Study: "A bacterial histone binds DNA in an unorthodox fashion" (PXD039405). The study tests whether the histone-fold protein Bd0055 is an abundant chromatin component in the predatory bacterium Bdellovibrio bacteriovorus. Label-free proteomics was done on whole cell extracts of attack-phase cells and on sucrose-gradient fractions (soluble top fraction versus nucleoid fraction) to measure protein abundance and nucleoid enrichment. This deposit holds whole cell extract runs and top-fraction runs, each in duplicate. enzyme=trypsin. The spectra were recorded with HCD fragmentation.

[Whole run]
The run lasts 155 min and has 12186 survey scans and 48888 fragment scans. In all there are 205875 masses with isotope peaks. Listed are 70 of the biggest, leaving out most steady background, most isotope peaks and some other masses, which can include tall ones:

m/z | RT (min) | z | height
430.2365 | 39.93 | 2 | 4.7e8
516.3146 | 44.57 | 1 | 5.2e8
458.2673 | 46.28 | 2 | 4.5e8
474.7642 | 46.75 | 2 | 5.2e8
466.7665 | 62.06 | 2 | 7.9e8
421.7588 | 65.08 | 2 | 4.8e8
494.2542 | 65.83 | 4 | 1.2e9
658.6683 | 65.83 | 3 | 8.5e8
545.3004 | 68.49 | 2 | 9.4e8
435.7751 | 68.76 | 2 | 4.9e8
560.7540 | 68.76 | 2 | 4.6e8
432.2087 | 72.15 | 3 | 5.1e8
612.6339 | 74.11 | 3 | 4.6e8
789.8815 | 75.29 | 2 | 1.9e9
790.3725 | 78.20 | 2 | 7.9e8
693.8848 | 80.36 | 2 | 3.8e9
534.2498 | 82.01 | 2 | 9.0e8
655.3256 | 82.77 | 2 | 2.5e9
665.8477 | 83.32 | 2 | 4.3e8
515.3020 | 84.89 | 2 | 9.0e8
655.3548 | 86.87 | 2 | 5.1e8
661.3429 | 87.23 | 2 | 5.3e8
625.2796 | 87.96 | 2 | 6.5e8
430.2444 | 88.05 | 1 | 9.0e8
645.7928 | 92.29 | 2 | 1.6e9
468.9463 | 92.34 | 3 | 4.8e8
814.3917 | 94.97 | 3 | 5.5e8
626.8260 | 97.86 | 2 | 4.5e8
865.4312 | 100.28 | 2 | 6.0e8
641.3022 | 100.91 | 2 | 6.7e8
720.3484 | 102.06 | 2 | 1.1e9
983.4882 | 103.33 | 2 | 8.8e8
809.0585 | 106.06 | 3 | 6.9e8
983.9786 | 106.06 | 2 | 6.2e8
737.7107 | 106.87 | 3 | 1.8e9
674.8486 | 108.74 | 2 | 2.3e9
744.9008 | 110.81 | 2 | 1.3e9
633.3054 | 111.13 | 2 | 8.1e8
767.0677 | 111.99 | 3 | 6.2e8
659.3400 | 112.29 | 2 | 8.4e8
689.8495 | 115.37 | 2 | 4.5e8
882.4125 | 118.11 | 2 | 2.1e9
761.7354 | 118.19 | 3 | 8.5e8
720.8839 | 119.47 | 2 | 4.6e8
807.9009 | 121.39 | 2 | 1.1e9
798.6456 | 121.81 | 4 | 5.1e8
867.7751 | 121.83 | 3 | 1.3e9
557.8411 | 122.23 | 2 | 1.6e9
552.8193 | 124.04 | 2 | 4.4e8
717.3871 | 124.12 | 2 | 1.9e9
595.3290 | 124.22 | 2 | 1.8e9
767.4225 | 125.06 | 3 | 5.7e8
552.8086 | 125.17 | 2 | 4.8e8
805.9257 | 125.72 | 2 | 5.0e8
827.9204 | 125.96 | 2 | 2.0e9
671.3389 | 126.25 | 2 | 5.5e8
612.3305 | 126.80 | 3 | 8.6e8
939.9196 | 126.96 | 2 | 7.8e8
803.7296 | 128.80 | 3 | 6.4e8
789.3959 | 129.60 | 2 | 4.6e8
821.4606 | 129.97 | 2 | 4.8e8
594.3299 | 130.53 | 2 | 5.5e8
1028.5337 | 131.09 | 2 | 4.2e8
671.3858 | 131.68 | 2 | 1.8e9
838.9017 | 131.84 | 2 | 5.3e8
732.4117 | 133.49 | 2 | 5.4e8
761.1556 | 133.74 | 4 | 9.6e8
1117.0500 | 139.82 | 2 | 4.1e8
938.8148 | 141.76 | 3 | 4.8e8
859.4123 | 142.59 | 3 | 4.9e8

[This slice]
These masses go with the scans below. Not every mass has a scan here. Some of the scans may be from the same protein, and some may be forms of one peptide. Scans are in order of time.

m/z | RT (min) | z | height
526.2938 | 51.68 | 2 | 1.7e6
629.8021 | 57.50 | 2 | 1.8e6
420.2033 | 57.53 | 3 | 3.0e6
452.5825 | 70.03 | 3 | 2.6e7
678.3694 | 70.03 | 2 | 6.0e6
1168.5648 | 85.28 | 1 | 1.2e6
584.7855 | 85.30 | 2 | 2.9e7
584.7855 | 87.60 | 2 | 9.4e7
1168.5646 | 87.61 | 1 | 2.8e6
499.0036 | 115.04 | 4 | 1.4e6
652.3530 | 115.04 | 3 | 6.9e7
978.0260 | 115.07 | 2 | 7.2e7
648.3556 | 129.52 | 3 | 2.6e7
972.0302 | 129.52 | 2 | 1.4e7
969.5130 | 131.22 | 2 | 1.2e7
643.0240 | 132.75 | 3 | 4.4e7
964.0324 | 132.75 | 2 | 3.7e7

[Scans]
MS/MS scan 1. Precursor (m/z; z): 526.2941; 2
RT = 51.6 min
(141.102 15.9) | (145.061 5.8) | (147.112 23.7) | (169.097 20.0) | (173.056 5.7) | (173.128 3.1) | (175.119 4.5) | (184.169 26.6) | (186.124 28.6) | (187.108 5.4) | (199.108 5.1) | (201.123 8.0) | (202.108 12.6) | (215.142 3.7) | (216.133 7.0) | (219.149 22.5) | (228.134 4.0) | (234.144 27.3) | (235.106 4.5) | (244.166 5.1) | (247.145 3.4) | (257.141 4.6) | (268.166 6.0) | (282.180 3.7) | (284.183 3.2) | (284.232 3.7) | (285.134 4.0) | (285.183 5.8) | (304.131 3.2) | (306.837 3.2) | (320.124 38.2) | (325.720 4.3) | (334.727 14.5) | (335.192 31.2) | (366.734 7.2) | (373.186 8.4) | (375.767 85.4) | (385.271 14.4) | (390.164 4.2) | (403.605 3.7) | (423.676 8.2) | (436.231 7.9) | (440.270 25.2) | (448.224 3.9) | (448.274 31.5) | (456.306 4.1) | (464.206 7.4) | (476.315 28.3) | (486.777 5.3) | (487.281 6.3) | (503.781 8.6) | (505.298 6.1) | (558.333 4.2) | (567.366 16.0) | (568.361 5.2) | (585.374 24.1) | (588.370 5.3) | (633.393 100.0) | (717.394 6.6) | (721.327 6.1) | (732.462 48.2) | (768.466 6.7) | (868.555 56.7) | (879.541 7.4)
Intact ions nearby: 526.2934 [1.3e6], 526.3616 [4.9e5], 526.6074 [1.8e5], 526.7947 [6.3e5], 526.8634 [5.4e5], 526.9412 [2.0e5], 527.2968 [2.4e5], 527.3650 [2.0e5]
Best candidate: GDFVK(cam)ITSK (more likely than not, 70%)
From: Large ribosomal subunit protein uL3 (rplC, Q6MJ15), if the peptide is right
Fragment assignments: 147.112 y1; 234.144 y2; 335.192 y3; 448.274 y4; 633.393 y5; 732.462 y6; 366.734 y6(2+); 440.270 y7(2+); 173.056 b2; 320.124 b3; 717.394 b6; 216.133 y2-18; 145.061 a2

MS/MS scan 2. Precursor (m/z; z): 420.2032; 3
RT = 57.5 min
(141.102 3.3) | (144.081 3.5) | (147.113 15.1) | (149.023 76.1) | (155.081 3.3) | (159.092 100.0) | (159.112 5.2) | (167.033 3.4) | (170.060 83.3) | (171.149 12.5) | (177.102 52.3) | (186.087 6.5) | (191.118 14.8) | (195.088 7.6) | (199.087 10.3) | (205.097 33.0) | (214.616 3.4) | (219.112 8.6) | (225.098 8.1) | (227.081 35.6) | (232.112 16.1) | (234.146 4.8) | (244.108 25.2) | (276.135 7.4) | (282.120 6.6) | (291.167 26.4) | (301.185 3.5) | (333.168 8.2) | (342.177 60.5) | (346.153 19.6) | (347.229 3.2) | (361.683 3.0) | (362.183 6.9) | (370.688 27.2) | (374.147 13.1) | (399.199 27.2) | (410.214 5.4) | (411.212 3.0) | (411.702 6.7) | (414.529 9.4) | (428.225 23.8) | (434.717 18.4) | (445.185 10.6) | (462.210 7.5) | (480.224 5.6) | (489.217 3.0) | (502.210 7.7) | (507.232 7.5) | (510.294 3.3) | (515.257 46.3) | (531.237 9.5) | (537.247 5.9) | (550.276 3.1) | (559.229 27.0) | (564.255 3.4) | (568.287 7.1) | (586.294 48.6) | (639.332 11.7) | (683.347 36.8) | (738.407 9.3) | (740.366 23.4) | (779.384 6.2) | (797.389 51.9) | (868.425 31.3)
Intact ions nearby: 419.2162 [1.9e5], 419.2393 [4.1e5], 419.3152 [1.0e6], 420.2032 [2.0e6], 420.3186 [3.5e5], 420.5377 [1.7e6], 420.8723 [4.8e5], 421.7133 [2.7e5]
Best candidate: WGFAGGPASHGSK (almost certain, 99%)
From: Large ribosomal subunit protein uL3 (rplC, Q6MJ15)
Fragment assignments: 147.113 y1; 234.146 y2; 291.167 y3; 428.225 y4; 214.616 y4(2+); 515.257 y5; 586.294 y6; 683.347 y7; 342.177 y7(2+); 740.366 y8; 370.688 y8(2+); 797.389 y9; 399.199 y9(2+); 868.425 y10; 434.717 y10(2+); 244.108 b2; 462.210 b4; 410.214 y4-18; 568.287 y6-18; 333.168 y7-18(2+); 361.683 y8-18(2+); 779.384 y9-18; 414.529 parent-17(3+); 155.081 internal GP; 177.102 internal GF-28; 186.087 internal AGG; 191.118 internal FA-28; 195.088 internal HG; 205.097 internal GF; 219.112 internal FA; 225.098 internal SH; 276.135 internal GFA; 282.120 internal SHG; 159.092 imm W

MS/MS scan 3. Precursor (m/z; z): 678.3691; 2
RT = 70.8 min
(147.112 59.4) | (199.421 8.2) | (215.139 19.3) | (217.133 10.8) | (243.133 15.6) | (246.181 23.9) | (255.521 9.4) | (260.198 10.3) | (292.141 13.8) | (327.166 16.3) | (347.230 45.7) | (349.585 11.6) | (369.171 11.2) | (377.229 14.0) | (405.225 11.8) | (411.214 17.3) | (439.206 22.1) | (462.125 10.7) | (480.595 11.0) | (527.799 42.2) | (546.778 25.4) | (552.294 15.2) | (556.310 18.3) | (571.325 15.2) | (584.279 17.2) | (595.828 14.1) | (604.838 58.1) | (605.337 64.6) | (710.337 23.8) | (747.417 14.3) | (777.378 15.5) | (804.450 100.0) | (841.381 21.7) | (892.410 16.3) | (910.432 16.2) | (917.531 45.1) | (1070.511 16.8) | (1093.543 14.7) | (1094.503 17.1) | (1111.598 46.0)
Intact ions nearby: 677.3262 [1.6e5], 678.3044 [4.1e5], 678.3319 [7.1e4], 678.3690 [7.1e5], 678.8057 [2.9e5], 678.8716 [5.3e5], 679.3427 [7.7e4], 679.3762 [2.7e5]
Best candidate: FPGHLGAETVTVK (almost certain, 99%)
From: Large ribosomal subunit protein uL3 (rplC, Q6MJ15)
Fragment assignments: 147.112 y1; 246.181 y2; 347.230 y3; 747.417 y7; 804.450 y8; 917.531 y9; 527.799 y10(2+); 1111.598 y11; 556.310 y11(2+); 604.838 y12(2+); 439.206 b4; 552.294 b5; 910.432 b9; 595.828 y12-18(2+); 546.778 b11-18(2+); 217.133 a2; 411.214 a4; 292.141 internal PGH; 405.225 internal PGHL; 605.337 y12(2+) isotope

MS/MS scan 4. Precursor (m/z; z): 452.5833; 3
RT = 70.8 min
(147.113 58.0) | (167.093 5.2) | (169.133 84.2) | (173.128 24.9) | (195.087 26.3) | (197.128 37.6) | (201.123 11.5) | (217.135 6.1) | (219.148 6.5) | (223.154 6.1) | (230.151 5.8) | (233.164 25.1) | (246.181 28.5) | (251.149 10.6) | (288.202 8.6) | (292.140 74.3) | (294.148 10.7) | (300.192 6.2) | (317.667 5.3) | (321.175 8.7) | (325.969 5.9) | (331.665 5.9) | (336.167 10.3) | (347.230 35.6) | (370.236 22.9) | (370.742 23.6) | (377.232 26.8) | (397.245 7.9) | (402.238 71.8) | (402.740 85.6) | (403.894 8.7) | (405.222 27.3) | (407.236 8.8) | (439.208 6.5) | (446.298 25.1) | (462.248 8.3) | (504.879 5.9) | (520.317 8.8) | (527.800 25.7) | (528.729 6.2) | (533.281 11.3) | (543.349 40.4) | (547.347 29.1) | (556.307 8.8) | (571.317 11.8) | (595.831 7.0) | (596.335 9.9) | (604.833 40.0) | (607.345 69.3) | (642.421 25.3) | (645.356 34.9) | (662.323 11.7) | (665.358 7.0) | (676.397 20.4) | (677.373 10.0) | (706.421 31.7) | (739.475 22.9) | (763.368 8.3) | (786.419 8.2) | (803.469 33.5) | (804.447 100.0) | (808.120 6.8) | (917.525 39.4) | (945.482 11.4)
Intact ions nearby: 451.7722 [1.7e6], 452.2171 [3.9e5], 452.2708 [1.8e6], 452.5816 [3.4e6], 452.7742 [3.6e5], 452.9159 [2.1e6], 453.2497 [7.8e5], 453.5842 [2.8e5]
Same neutral mass as scan 3, at another charge and at about the same time. Recurring here: scan 3's y1, y2, y3, y8, y9, y10(2+), y11(2+) and y12(2+).
Best candidate: FPGHLGAETVTVK (almost certain, 99%)
From: Large ribosomal subunit protein uL3 (rplC, Q6MJ15)
Fragment assignments: 147.113 y1; 246.181 y2; 347.230 y3; 446.298 y4; 547.347 y5; 676.397 y6; 804.447 y8; 917.525 y9; 527.800 y10(2+); 556.307 y11(2+); 604.833 y12(2+); 439.208 b4; 595.831 y12-18(2+); 217.135 a2; 292.140 internal PGH; 300.192 internal VTV; 405.222 internal PGHL; 462.248 internal PGHLG; 533.281 internal PGHLGA; 596.335 y12-18(2+) isotope

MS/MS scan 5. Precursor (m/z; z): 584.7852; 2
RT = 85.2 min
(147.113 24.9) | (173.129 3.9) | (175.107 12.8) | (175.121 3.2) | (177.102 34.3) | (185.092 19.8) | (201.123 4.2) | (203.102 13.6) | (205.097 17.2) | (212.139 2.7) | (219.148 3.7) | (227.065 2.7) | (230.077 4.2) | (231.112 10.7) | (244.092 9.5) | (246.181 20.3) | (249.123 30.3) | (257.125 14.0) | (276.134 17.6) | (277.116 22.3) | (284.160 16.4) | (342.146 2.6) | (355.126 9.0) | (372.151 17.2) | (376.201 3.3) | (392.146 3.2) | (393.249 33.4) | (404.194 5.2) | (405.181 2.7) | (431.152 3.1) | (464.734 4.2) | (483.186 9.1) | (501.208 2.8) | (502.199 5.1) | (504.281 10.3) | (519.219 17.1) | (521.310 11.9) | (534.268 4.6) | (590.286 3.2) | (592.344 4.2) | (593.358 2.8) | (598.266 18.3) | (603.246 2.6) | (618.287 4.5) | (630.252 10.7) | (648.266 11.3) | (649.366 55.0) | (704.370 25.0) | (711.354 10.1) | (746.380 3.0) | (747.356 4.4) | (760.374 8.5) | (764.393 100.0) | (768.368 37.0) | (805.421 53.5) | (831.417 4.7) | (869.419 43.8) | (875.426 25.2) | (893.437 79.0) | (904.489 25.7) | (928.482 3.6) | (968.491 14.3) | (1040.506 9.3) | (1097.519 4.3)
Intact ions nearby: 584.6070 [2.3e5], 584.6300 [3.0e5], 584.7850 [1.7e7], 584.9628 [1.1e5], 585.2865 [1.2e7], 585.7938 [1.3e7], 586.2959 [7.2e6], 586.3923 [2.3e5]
Best candidate: AGFEN(deam)GAQFVK (almost certain, 99%)
From: Large ribosomal subunit protein uL3 (rplC, Q6MJ15)
Fragment assignments: 147.113 y1; 246.181 y2; 393.249 y3; 521.310 y4; 592.344 y5; 649.366 y6; 764.393 y7; 893.437 y8; 1040.506 y9; 1097.519 y10; 276.134 b3; 405.181 b4; 648.266 b7; 504.281 y4-17; 875.426 y8-18; 502.199 b5-18; 630.252 b7-18; 177.102 internal GF-28; 205.097 internal GF; 244.092 internal N(deam)GA; 249.123 internal FE-28; 257.125 internal GAQ; 277.116 internal FE; 372.151 internal N(deam)GAQ; 392.146 internal FEN(deam); 404.194 internal GAQF

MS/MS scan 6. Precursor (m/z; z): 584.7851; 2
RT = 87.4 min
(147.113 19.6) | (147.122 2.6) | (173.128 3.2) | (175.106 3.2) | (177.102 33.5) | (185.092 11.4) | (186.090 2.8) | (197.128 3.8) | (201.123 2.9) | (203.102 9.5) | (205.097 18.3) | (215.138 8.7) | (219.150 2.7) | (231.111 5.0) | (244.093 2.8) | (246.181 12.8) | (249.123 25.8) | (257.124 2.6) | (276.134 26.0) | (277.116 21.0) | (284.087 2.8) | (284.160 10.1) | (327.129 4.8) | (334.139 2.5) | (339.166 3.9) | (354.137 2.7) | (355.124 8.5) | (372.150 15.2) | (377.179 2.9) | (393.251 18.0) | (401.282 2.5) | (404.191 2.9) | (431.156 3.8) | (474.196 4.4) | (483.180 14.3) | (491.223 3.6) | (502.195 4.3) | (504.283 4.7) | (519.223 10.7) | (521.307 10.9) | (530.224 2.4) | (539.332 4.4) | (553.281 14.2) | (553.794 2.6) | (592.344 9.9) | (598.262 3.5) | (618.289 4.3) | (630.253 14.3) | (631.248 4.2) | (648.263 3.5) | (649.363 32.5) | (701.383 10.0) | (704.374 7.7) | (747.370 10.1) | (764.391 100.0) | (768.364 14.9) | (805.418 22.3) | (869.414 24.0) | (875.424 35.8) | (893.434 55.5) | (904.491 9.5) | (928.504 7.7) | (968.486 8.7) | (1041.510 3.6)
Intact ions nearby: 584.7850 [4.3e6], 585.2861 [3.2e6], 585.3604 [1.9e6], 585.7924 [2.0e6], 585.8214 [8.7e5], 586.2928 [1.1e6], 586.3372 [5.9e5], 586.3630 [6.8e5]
Same precursor as scan 5, but 2 min later. Recurring here: that scan's y1, y2, y3, y4, y5, y6, y7 and y8.
Best candidate: AGFEN(deam)GAQFVK (almost certain, 99%)
From: Large ribosomal subunit protein uL3 (rplC, Q6MJ15)
Fragment assignments: 147.113 y1; 246.181 y2; 393.251 y3; 521.307 y4; 592.344 y5; 649.363 y6; 764.391 y7; 893.434 y8; 276.134 b3; 648.263 b7; 504.283 y4-17; 747.370 y7-17; 875.424 y8-18; 502.195 b5-18; 630.253 b7-18; 177.102 internal GF-28; 205.097 internal GF; 244.093 internal N(deam)GA; 249.123 internal FE-28; 257.124 internal GAQ; 277.116 internal FE; 334.139 internal GFE; 372.150 internal N(deam)GAQ; 404.191 internal GAQF

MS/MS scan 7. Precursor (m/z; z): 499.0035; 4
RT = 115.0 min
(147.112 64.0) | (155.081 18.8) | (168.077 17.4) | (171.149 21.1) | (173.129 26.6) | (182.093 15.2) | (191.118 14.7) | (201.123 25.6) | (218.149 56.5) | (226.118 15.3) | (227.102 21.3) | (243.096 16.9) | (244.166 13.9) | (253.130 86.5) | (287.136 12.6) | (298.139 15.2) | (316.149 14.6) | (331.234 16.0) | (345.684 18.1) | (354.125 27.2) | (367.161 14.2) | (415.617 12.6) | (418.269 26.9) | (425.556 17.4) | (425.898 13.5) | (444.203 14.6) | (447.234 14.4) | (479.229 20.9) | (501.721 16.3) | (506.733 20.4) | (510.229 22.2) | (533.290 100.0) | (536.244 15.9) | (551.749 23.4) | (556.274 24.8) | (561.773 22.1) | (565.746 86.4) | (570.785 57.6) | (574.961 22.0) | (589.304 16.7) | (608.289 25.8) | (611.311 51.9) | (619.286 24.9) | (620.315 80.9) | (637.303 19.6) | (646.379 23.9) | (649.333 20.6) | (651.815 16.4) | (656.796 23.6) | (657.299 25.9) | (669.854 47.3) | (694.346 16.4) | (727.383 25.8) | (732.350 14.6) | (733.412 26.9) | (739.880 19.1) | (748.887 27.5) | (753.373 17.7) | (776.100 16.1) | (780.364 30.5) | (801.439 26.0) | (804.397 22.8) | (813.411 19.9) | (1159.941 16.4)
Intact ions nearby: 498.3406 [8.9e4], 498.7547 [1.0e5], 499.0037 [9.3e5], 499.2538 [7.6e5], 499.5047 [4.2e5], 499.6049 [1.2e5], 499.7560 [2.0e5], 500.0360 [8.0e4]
Best candidate: no peptide assigned

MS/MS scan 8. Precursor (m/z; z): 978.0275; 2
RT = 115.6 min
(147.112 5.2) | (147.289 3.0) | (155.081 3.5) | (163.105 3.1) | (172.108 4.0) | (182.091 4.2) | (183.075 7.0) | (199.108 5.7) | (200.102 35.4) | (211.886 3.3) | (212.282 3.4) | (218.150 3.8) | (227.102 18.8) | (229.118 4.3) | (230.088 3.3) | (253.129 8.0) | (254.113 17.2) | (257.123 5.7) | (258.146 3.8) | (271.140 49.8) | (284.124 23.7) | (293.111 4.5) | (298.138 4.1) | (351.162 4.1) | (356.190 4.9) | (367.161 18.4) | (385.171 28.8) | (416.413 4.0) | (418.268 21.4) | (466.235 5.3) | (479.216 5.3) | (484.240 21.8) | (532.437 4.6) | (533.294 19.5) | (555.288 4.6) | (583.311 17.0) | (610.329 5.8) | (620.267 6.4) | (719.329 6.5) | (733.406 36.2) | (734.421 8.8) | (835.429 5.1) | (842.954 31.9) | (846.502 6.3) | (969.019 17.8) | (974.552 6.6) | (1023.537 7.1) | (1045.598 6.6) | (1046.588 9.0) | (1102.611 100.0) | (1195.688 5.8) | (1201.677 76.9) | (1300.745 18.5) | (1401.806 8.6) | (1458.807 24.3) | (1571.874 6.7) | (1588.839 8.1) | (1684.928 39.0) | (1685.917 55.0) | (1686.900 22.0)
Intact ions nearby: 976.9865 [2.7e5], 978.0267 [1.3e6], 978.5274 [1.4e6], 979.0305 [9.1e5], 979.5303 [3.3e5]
Best candidate: QAAPEGTVVGAQISIDSLAK (almost certain, 99%)
From: Large ribosomal subunit protein uL3 (rplC, Q6MJ15)
Fragment assignments: 147.112 y1; 218.150 y2; 418.268 y4; 533.294 y5; 733.406 y7; 846.502 y8; 974.552 y9; 1045.598 y10; 1102.611 y11; 1201.677 y12; 1300.745 y13; 1401.806 y14; 1458.807 y15; 1684.928 y17; 842.954 y17(2+); 200.102 b2; 271.140 b3; 182.091 b2-18; 183.075 b2-17; 253.129 b3-18; 254.113 b3-17; 351.162 b4-17; 479.216 b5-18; 835.429 b9-18; 172.108 a2; 969.019 parent-18(2+); 199.108 internal PE-28; 227.102 internal PE; 229.118 internal ID; 257.123 internal GAQ; 258.146 internal GTV; 284.124 internal PEG; 298.138 internal APE; 356.190 internal VGAQ; 385.171 internal PEGT; 484.240 internal PEGTV; 583.311 internal PEGTVV; 1685.917 y17 isotope

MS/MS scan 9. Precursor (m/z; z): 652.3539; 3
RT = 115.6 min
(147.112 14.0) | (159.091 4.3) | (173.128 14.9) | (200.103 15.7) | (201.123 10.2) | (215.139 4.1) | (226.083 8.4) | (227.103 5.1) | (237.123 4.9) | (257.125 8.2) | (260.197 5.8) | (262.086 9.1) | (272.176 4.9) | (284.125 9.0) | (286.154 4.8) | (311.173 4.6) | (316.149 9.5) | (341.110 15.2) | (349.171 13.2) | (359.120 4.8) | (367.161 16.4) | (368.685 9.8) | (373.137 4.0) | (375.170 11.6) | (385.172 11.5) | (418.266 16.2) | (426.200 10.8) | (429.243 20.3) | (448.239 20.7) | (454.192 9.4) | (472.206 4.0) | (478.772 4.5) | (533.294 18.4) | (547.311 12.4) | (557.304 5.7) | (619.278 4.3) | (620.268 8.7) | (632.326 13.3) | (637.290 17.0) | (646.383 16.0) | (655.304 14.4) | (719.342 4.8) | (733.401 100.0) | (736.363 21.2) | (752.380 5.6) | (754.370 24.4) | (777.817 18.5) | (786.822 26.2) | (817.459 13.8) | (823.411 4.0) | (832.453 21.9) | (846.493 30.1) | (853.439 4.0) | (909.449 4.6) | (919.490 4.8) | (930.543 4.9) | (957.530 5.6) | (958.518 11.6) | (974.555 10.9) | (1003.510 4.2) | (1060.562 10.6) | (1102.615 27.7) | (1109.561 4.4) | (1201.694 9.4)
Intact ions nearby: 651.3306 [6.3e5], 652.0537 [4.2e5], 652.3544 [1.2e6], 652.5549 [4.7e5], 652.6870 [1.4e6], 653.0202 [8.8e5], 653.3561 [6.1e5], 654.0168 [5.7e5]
The same neutral mass as scan 8, in a different charge state and at about the same time. The peaks in common include that scan's y1, y4, y5, y7, y8, y9, y11 and y12.
Best candidate: QAAPEGTVVGAQISIDSLAK (highly likely, 95%)
From: Large ribosomal subunit protein uL3 (rplC, Q6MJ15)
Fragment assignments: 147.112 y1; 418.266 y4; 533.294 y5; 646.383 y6; 733.401 y7; 846.493 y8; 974.555 y9; 1102.615 y11; 1201.694 y12; 200.103 b2; 655.304 b7; 754.370 b8; 853.439 b9; 1109.561 b12; 201.123 y2-17; 957.530 y9-17; 478.772 y9-18(2+); 637.290 b7-18; 736.363 b8-18; 227.103 internal PE; 257.125 internal GAQ; 284.125 internal PEG; 316.149 internal SID; 385.172 internal PEGT

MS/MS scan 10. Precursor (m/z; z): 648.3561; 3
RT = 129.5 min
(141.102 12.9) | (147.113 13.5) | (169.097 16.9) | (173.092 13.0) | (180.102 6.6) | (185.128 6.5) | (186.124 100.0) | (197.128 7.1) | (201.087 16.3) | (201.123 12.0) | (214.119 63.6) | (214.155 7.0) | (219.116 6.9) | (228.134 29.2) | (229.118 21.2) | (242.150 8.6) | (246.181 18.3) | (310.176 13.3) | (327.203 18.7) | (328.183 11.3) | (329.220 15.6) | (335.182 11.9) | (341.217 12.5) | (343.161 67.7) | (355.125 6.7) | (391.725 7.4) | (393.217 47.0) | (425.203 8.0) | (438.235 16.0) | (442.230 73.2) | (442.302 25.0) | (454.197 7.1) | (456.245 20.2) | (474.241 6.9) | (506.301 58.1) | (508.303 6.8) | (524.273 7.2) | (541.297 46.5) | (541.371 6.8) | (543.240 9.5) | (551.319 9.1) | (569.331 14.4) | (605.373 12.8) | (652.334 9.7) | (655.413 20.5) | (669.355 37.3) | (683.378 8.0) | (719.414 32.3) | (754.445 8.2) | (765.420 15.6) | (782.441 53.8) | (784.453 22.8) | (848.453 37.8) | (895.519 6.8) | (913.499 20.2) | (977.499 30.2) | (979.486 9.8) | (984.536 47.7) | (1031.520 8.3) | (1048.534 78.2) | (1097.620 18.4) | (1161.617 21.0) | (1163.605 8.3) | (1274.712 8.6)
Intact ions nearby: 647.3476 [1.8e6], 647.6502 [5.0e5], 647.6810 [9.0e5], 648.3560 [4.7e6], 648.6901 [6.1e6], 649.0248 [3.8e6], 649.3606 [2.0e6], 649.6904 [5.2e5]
Best candidate: NVEVVQIIAEENVLM(ox)VK (almost certain, 99%)
From: Large ribosomal subunit protein uL3 (rplC, Q6MJ15)
Fragment assignments: 147.113 y1; 246.181 y2; 393.217 y3; 506.301 y4; 605.373 y5; 719.414 y6; 848.453 y7; 977.499 y8; 1048.534 y9; 1161.617 y10; 1274.712 y11; 214.119 b2; 343.161 b3; 442.230 b4; 541.297 b5; 669.355 b6; 782.441 b7; 895.519 b8; 329.220 y3-64; 442.302 y4-64; 541.371 y5-64; 655.413 y6-64; 784.453 y7-64; 913.499 y8-64; 984.536 y9-64; 1097.620 y10-64; 425.203 b4-17; 524.273 b5-17; 652.334 b6-17; 765.420 b7-17; 186.124 a2; 754.445 a7; 173.092 internal AE-28; 185.128 internal IA; 201.087 internal AE; 201.123 internal VE-28; 214.155 internal QI-28; 228.134 internal VQ; 229.118 internal VE; 242.150 internal QI; 327.203 internal VVQ; 341.217 internal VQI; 456.245 internal EVVQ; 474.241 internal NVLM(ox)

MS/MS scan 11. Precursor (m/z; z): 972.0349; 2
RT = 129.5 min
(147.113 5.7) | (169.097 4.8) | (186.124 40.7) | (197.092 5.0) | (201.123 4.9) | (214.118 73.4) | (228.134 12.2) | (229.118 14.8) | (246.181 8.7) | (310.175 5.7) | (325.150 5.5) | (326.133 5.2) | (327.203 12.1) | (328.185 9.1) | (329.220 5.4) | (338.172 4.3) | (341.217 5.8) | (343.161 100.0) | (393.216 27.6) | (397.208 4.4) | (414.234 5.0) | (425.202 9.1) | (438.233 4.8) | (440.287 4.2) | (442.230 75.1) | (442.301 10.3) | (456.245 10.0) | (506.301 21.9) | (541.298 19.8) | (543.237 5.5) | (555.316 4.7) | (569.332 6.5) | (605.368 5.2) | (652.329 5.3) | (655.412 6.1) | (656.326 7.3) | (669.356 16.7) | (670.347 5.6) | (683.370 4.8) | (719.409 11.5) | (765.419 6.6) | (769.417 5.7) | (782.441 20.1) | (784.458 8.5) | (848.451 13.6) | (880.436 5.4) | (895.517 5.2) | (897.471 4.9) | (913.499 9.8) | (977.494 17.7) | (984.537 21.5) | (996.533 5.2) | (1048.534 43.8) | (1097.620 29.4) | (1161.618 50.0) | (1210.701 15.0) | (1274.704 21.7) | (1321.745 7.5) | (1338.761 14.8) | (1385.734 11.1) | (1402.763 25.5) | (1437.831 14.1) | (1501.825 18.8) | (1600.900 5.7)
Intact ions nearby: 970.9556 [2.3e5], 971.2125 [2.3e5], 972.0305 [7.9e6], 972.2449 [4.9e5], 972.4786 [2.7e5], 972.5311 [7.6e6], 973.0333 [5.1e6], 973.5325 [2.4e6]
The same neutral mass as scan 10, in a different charge state and at about the same time. Shared peaks include that scan's y4, y5, y6, y7, y8, y9, y10 and y11.
Best candidate: NVEVVQIIAEENVLM(ox)VK (highly likely, 90%)
From: Large ribosomal subunit protein uL3 (rplC, Q6MJ15)
Fragment assignments: 147.113 y1; 246.181 y2; 393.216 y3; 506.301 y4; 605.368 y5; 719.409 y6; 848.451 y7; 977.494 y8; 1048.534 y9; 1161.618 y10; 1274.704 y11; 1402.763 y12; 1501.825 y13; 1600.900 y14; 214.118 b2; 343.161 b3; 442.230 b4; 541.298 b5; 669.356 b6; 782.441 b7; 895.517 b8; 329.220 y3-64; 442.301 y4-64; 655.412 y6-64; 784.458 y7-64; 913.499 y8-64; 984.537 y9-64; 1097.620 y10-64; 1210.701 y11-64; 1338.761 y12-64; 1385.734 y12-17; 1437.831 y13-64; 197.092 b2-17; 325.150 b3-18; 326.133 b3-17; 425.202 b4-17; 652.329 b6-17; 765.419 b7-17; 186.124 a2; 414.234 a4; 201.123 internal VE-28; 228.134 internal VQ; 229.118 internal VE; 310.175 internal VEV-18; 327.203 internal VVQ; 328.185 internal VEV; 341.217 internal VQI; 440.287 internal VVQI; 456.245 internal EVVQ

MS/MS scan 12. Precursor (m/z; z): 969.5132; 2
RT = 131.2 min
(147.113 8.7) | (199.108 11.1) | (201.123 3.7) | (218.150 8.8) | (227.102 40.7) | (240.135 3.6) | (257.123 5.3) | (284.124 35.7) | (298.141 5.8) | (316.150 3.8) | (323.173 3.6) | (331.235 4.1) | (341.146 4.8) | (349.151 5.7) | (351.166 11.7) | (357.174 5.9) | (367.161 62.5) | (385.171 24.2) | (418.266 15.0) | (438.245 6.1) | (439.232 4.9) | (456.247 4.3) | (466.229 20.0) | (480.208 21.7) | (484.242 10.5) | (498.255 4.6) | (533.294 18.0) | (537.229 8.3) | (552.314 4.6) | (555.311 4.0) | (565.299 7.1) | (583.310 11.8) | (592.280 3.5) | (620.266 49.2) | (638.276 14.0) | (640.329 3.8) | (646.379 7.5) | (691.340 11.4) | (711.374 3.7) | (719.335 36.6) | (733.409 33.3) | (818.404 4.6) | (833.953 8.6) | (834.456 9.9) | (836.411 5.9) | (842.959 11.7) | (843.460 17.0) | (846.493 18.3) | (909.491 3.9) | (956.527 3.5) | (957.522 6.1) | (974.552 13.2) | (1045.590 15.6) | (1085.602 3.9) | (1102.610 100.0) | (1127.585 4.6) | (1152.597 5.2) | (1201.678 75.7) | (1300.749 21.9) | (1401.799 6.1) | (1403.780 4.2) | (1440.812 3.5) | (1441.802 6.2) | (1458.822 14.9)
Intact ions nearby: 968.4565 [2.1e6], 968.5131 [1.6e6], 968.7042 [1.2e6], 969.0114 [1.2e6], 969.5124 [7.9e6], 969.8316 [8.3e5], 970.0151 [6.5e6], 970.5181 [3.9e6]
Against scan 9, this peptide measures about 17.03 Da lighter. Recurring here: scan 9's y4, y5, y6, y7, y8, y9, y11 and y12. Shifted by that mass: that scan's b7 to 638.276, b9 to 836.411.
Best candidate: (pyro)-QAAPEGTVVGAQISIDSLAK (almost certain, 99%)
From: Large ribosomal subunit protein uL3 (rplC, Q6MJ15)
Fragment assignments: 147.113 y1; 218.150 y2; 331.235 y3; 418.266 y4; 533.294 y5; 646.379 y6; 733.409 y7; 846.493 y8; 974.552 y9; 1045.590 y10; 1102.610 y11; 1201.678 y12; 1300.749 y13; 1401.799 y14; 1458.822 y15; 842.959 y17(2+); 351.166 b4; 480.208 b5; 537.229 b6; 638.276 b7; 836.411 b9; 201.123 y2-17; 957.522 y9-17; 1440.812 y15-18; 1441.802 y15-17; 833.953 y17-18(2+); 620.266 b7-18; 719.335 b8-18; 818.404 b9-18; 323.173 a4; 199.108 internal PE-28; 227.102 internal PE; 240.135 internal AAP; 257.123 internal GAQ; 284.124 internal PEG; 298.141 internal APE; 316.150 internal SID; 385.171 internal PEGT; 484.242 internal PEGTV; 583.310 internal PEGTVV; 834.456 y17-18(2+) isotope; 843.460 y17(2+) isotope

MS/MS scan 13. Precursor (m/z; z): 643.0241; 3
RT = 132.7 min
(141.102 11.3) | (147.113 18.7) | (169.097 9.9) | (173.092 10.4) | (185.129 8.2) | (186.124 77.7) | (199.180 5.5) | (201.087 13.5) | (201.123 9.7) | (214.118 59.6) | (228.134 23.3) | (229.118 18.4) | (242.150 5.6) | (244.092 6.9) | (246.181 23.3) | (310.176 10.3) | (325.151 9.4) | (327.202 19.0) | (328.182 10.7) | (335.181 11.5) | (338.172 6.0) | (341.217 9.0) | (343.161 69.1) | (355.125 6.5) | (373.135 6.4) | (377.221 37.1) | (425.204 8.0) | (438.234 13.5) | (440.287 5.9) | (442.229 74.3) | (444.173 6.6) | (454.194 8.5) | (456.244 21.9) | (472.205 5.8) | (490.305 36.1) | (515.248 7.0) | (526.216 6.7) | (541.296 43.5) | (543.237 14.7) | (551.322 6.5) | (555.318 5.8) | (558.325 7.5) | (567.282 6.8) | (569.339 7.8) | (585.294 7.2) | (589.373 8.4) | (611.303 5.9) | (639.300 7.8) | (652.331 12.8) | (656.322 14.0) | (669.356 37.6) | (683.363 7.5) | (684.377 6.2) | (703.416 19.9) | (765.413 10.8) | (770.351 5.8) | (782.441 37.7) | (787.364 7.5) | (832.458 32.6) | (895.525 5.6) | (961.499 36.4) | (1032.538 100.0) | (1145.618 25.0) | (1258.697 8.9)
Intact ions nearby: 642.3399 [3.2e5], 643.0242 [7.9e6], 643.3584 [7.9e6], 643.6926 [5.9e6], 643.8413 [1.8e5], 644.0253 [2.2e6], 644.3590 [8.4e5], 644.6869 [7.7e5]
Against scan 10, this peptide measures about 16.00 Da lighter. Recurring here: scan 10's b3, b4, b5, b6, b7, b8, y1 and y2. Shifted by that mass: scan 10's y3 to 377.221, y4 to 490.305, y5 to 589.373, y6 to 703.416, y7 to 832.458.
Best candidate: NVEVVQIIAEENVLMVK (almost certain, 99%)
From: Large ribosomal subunit protein uL3 (rplC, Q6MJ15)
Fragment assignments: 147.113 y1; 246.181 y2; 377.221 y3; 490.305 y4; 589.373 y5; 703.416 y6; 832.458 y7; 961.499 y8; 1032.538 y9; 1145.618 y10; 1258.697 y11; 214.118 b2; 343.161 b3; 442.229 b4; 541.296 b5; 669.356 b6; 782.441 b7; 895.525 b8; 325.151 b3-18; 425.204 b4-17; 652.331 b6-17; 765.413 b7-17; 186.124 a2; 173.092 internal AE-28; 185.129 internal IA; 201.087 internal AE; 201.123 internal VE-28; 228.134 internal VQ; 229.118 internal VE; 242.150 internal QI; 244.092 internal EN; 327.202 internal VVQ; 341.217 internal VQI; 355.125 internal EEN-18; 373.135 internal EEN; 440.287 internal VVQI; 444.173 internal AEEN; 456.244 internal EVVQ; 472.205 internal EENV

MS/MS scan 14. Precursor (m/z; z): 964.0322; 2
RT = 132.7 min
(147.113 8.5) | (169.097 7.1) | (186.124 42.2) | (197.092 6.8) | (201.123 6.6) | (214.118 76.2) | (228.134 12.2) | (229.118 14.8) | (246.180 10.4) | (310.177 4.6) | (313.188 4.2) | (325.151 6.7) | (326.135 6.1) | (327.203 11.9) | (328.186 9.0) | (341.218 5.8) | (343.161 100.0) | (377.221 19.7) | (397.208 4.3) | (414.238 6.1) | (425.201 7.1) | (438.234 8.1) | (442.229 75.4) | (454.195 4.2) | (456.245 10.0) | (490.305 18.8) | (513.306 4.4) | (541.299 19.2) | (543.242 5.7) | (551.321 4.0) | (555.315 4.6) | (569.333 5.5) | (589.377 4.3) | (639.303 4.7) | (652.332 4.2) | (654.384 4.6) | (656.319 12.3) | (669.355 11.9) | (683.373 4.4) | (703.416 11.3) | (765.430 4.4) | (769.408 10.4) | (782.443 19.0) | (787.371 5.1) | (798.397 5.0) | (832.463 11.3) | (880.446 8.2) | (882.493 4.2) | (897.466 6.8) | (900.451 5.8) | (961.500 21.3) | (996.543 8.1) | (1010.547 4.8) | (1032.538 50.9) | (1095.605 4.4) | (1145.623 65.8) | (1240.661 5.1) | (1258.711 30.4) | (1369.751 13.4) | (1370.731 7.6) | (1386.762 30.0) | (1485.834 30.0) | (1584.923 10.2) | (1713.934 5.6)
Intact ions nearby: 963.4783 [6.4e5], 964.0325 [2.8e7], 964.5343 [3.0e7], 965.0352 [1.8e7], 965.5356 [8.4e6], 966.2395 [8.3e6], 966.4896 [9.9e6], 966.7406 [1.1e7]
The same neutral mass as scan 13, in a different charge state and at about the same time. Recurring here: scan 13's y4, y5, y6, y7, y8, y9, y10 and y11.
Best candidate: NVEVVQIIAEENVLMVK (almost certain, 99%)
From: Large ribosomal subunit protein uL3 (rplC, Q6MJ15)
Fragment assignments: 147.113 y1; 246.180 y2; 377.221 y3; 490.305 y4; 589.377 y5; 703.416 y6; 832.463 y7; 961.500 y8; 1032.538 y9; 1145.623 y10; 1258.711 y11; 1386.762 y12; 1485.834 y13; 1713.934 y15; 214.118 b2; 343.161 b3; 442.229 b4; 541.299 b5; 669.355 b6; 782.443 b7; 1095.605 b10; 197.092 b2-17; 325.151 b3-18; 326.135 b3-17; 425.201 b4-17; 652.332 b6-17; 186.124 a2; 513.306 a5; 201.123 internal VE-28; 228.134 internal VQ; 229.118 internal VE; 310.177 internal VEV-18; 327.203 internal VVQ; 328.186 internal VEV; 341.218 internal VQI; 456.245 internal EVVQ

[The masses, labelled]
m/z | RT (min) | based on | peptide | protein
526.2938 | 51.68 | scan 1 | GDFVK(cam)ITSK (uncertain) | rplC, if the peptide is right
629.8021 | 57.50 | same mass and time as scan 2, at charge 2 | WGFAGGPASHGSK | rplC
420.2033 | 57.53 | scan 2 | WGFAGGPASHGSK | rplC
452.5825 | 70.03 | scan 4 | FPGHLGAETVTVK | rplC
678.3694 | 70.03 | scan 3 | FPGHLGAETVTVK | rplC
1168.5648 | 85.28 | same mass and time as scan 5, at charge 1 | AGFEN(deam)GAQFVK | rplC
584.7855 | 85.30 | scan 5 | AGFEN(deam)GAQFVK | rplC
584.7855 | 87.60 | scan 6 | AGFEN(deam)GAQFVK | rplC
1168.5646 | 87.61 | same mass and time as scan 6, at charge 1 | AGFEN(deam)GAQFVK | rplC
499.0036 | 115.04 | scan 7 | no label | -
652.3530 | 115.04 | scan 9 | QAAPEGTVVGAQISIDSLAK | rplC
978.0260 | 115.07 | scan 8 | QAAPEGTVVGAQISIDSLAK | rplC
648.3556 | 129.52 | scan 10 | NVEVVQIIAEENVLM(ox)VK | rplC
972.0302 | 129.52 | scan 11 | NVEVVQIIAEENVLM(ox)VK | rplC
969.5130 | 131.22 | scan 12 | (pyro)-QAAPEGTVVGAQISIDSLAK | rplC
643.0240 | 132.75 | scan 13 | NVEVVQIIAEENVLMVK | rplC
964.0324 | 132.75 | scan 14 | NVEVVQIIAEENVLMVK | rplC

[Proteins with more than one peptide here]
- Scans 2, 3, 4, 5, 6, 8, 9, 10, 11, 12, 13 and 14: 5 peptides of Large ribosomal subunit protein uL3 (rplC, Q6MJ15). These scans cover residues 85-95, 99-118, 140-152 and 175-204 of its 220 residues. Scan 1 may belong here too.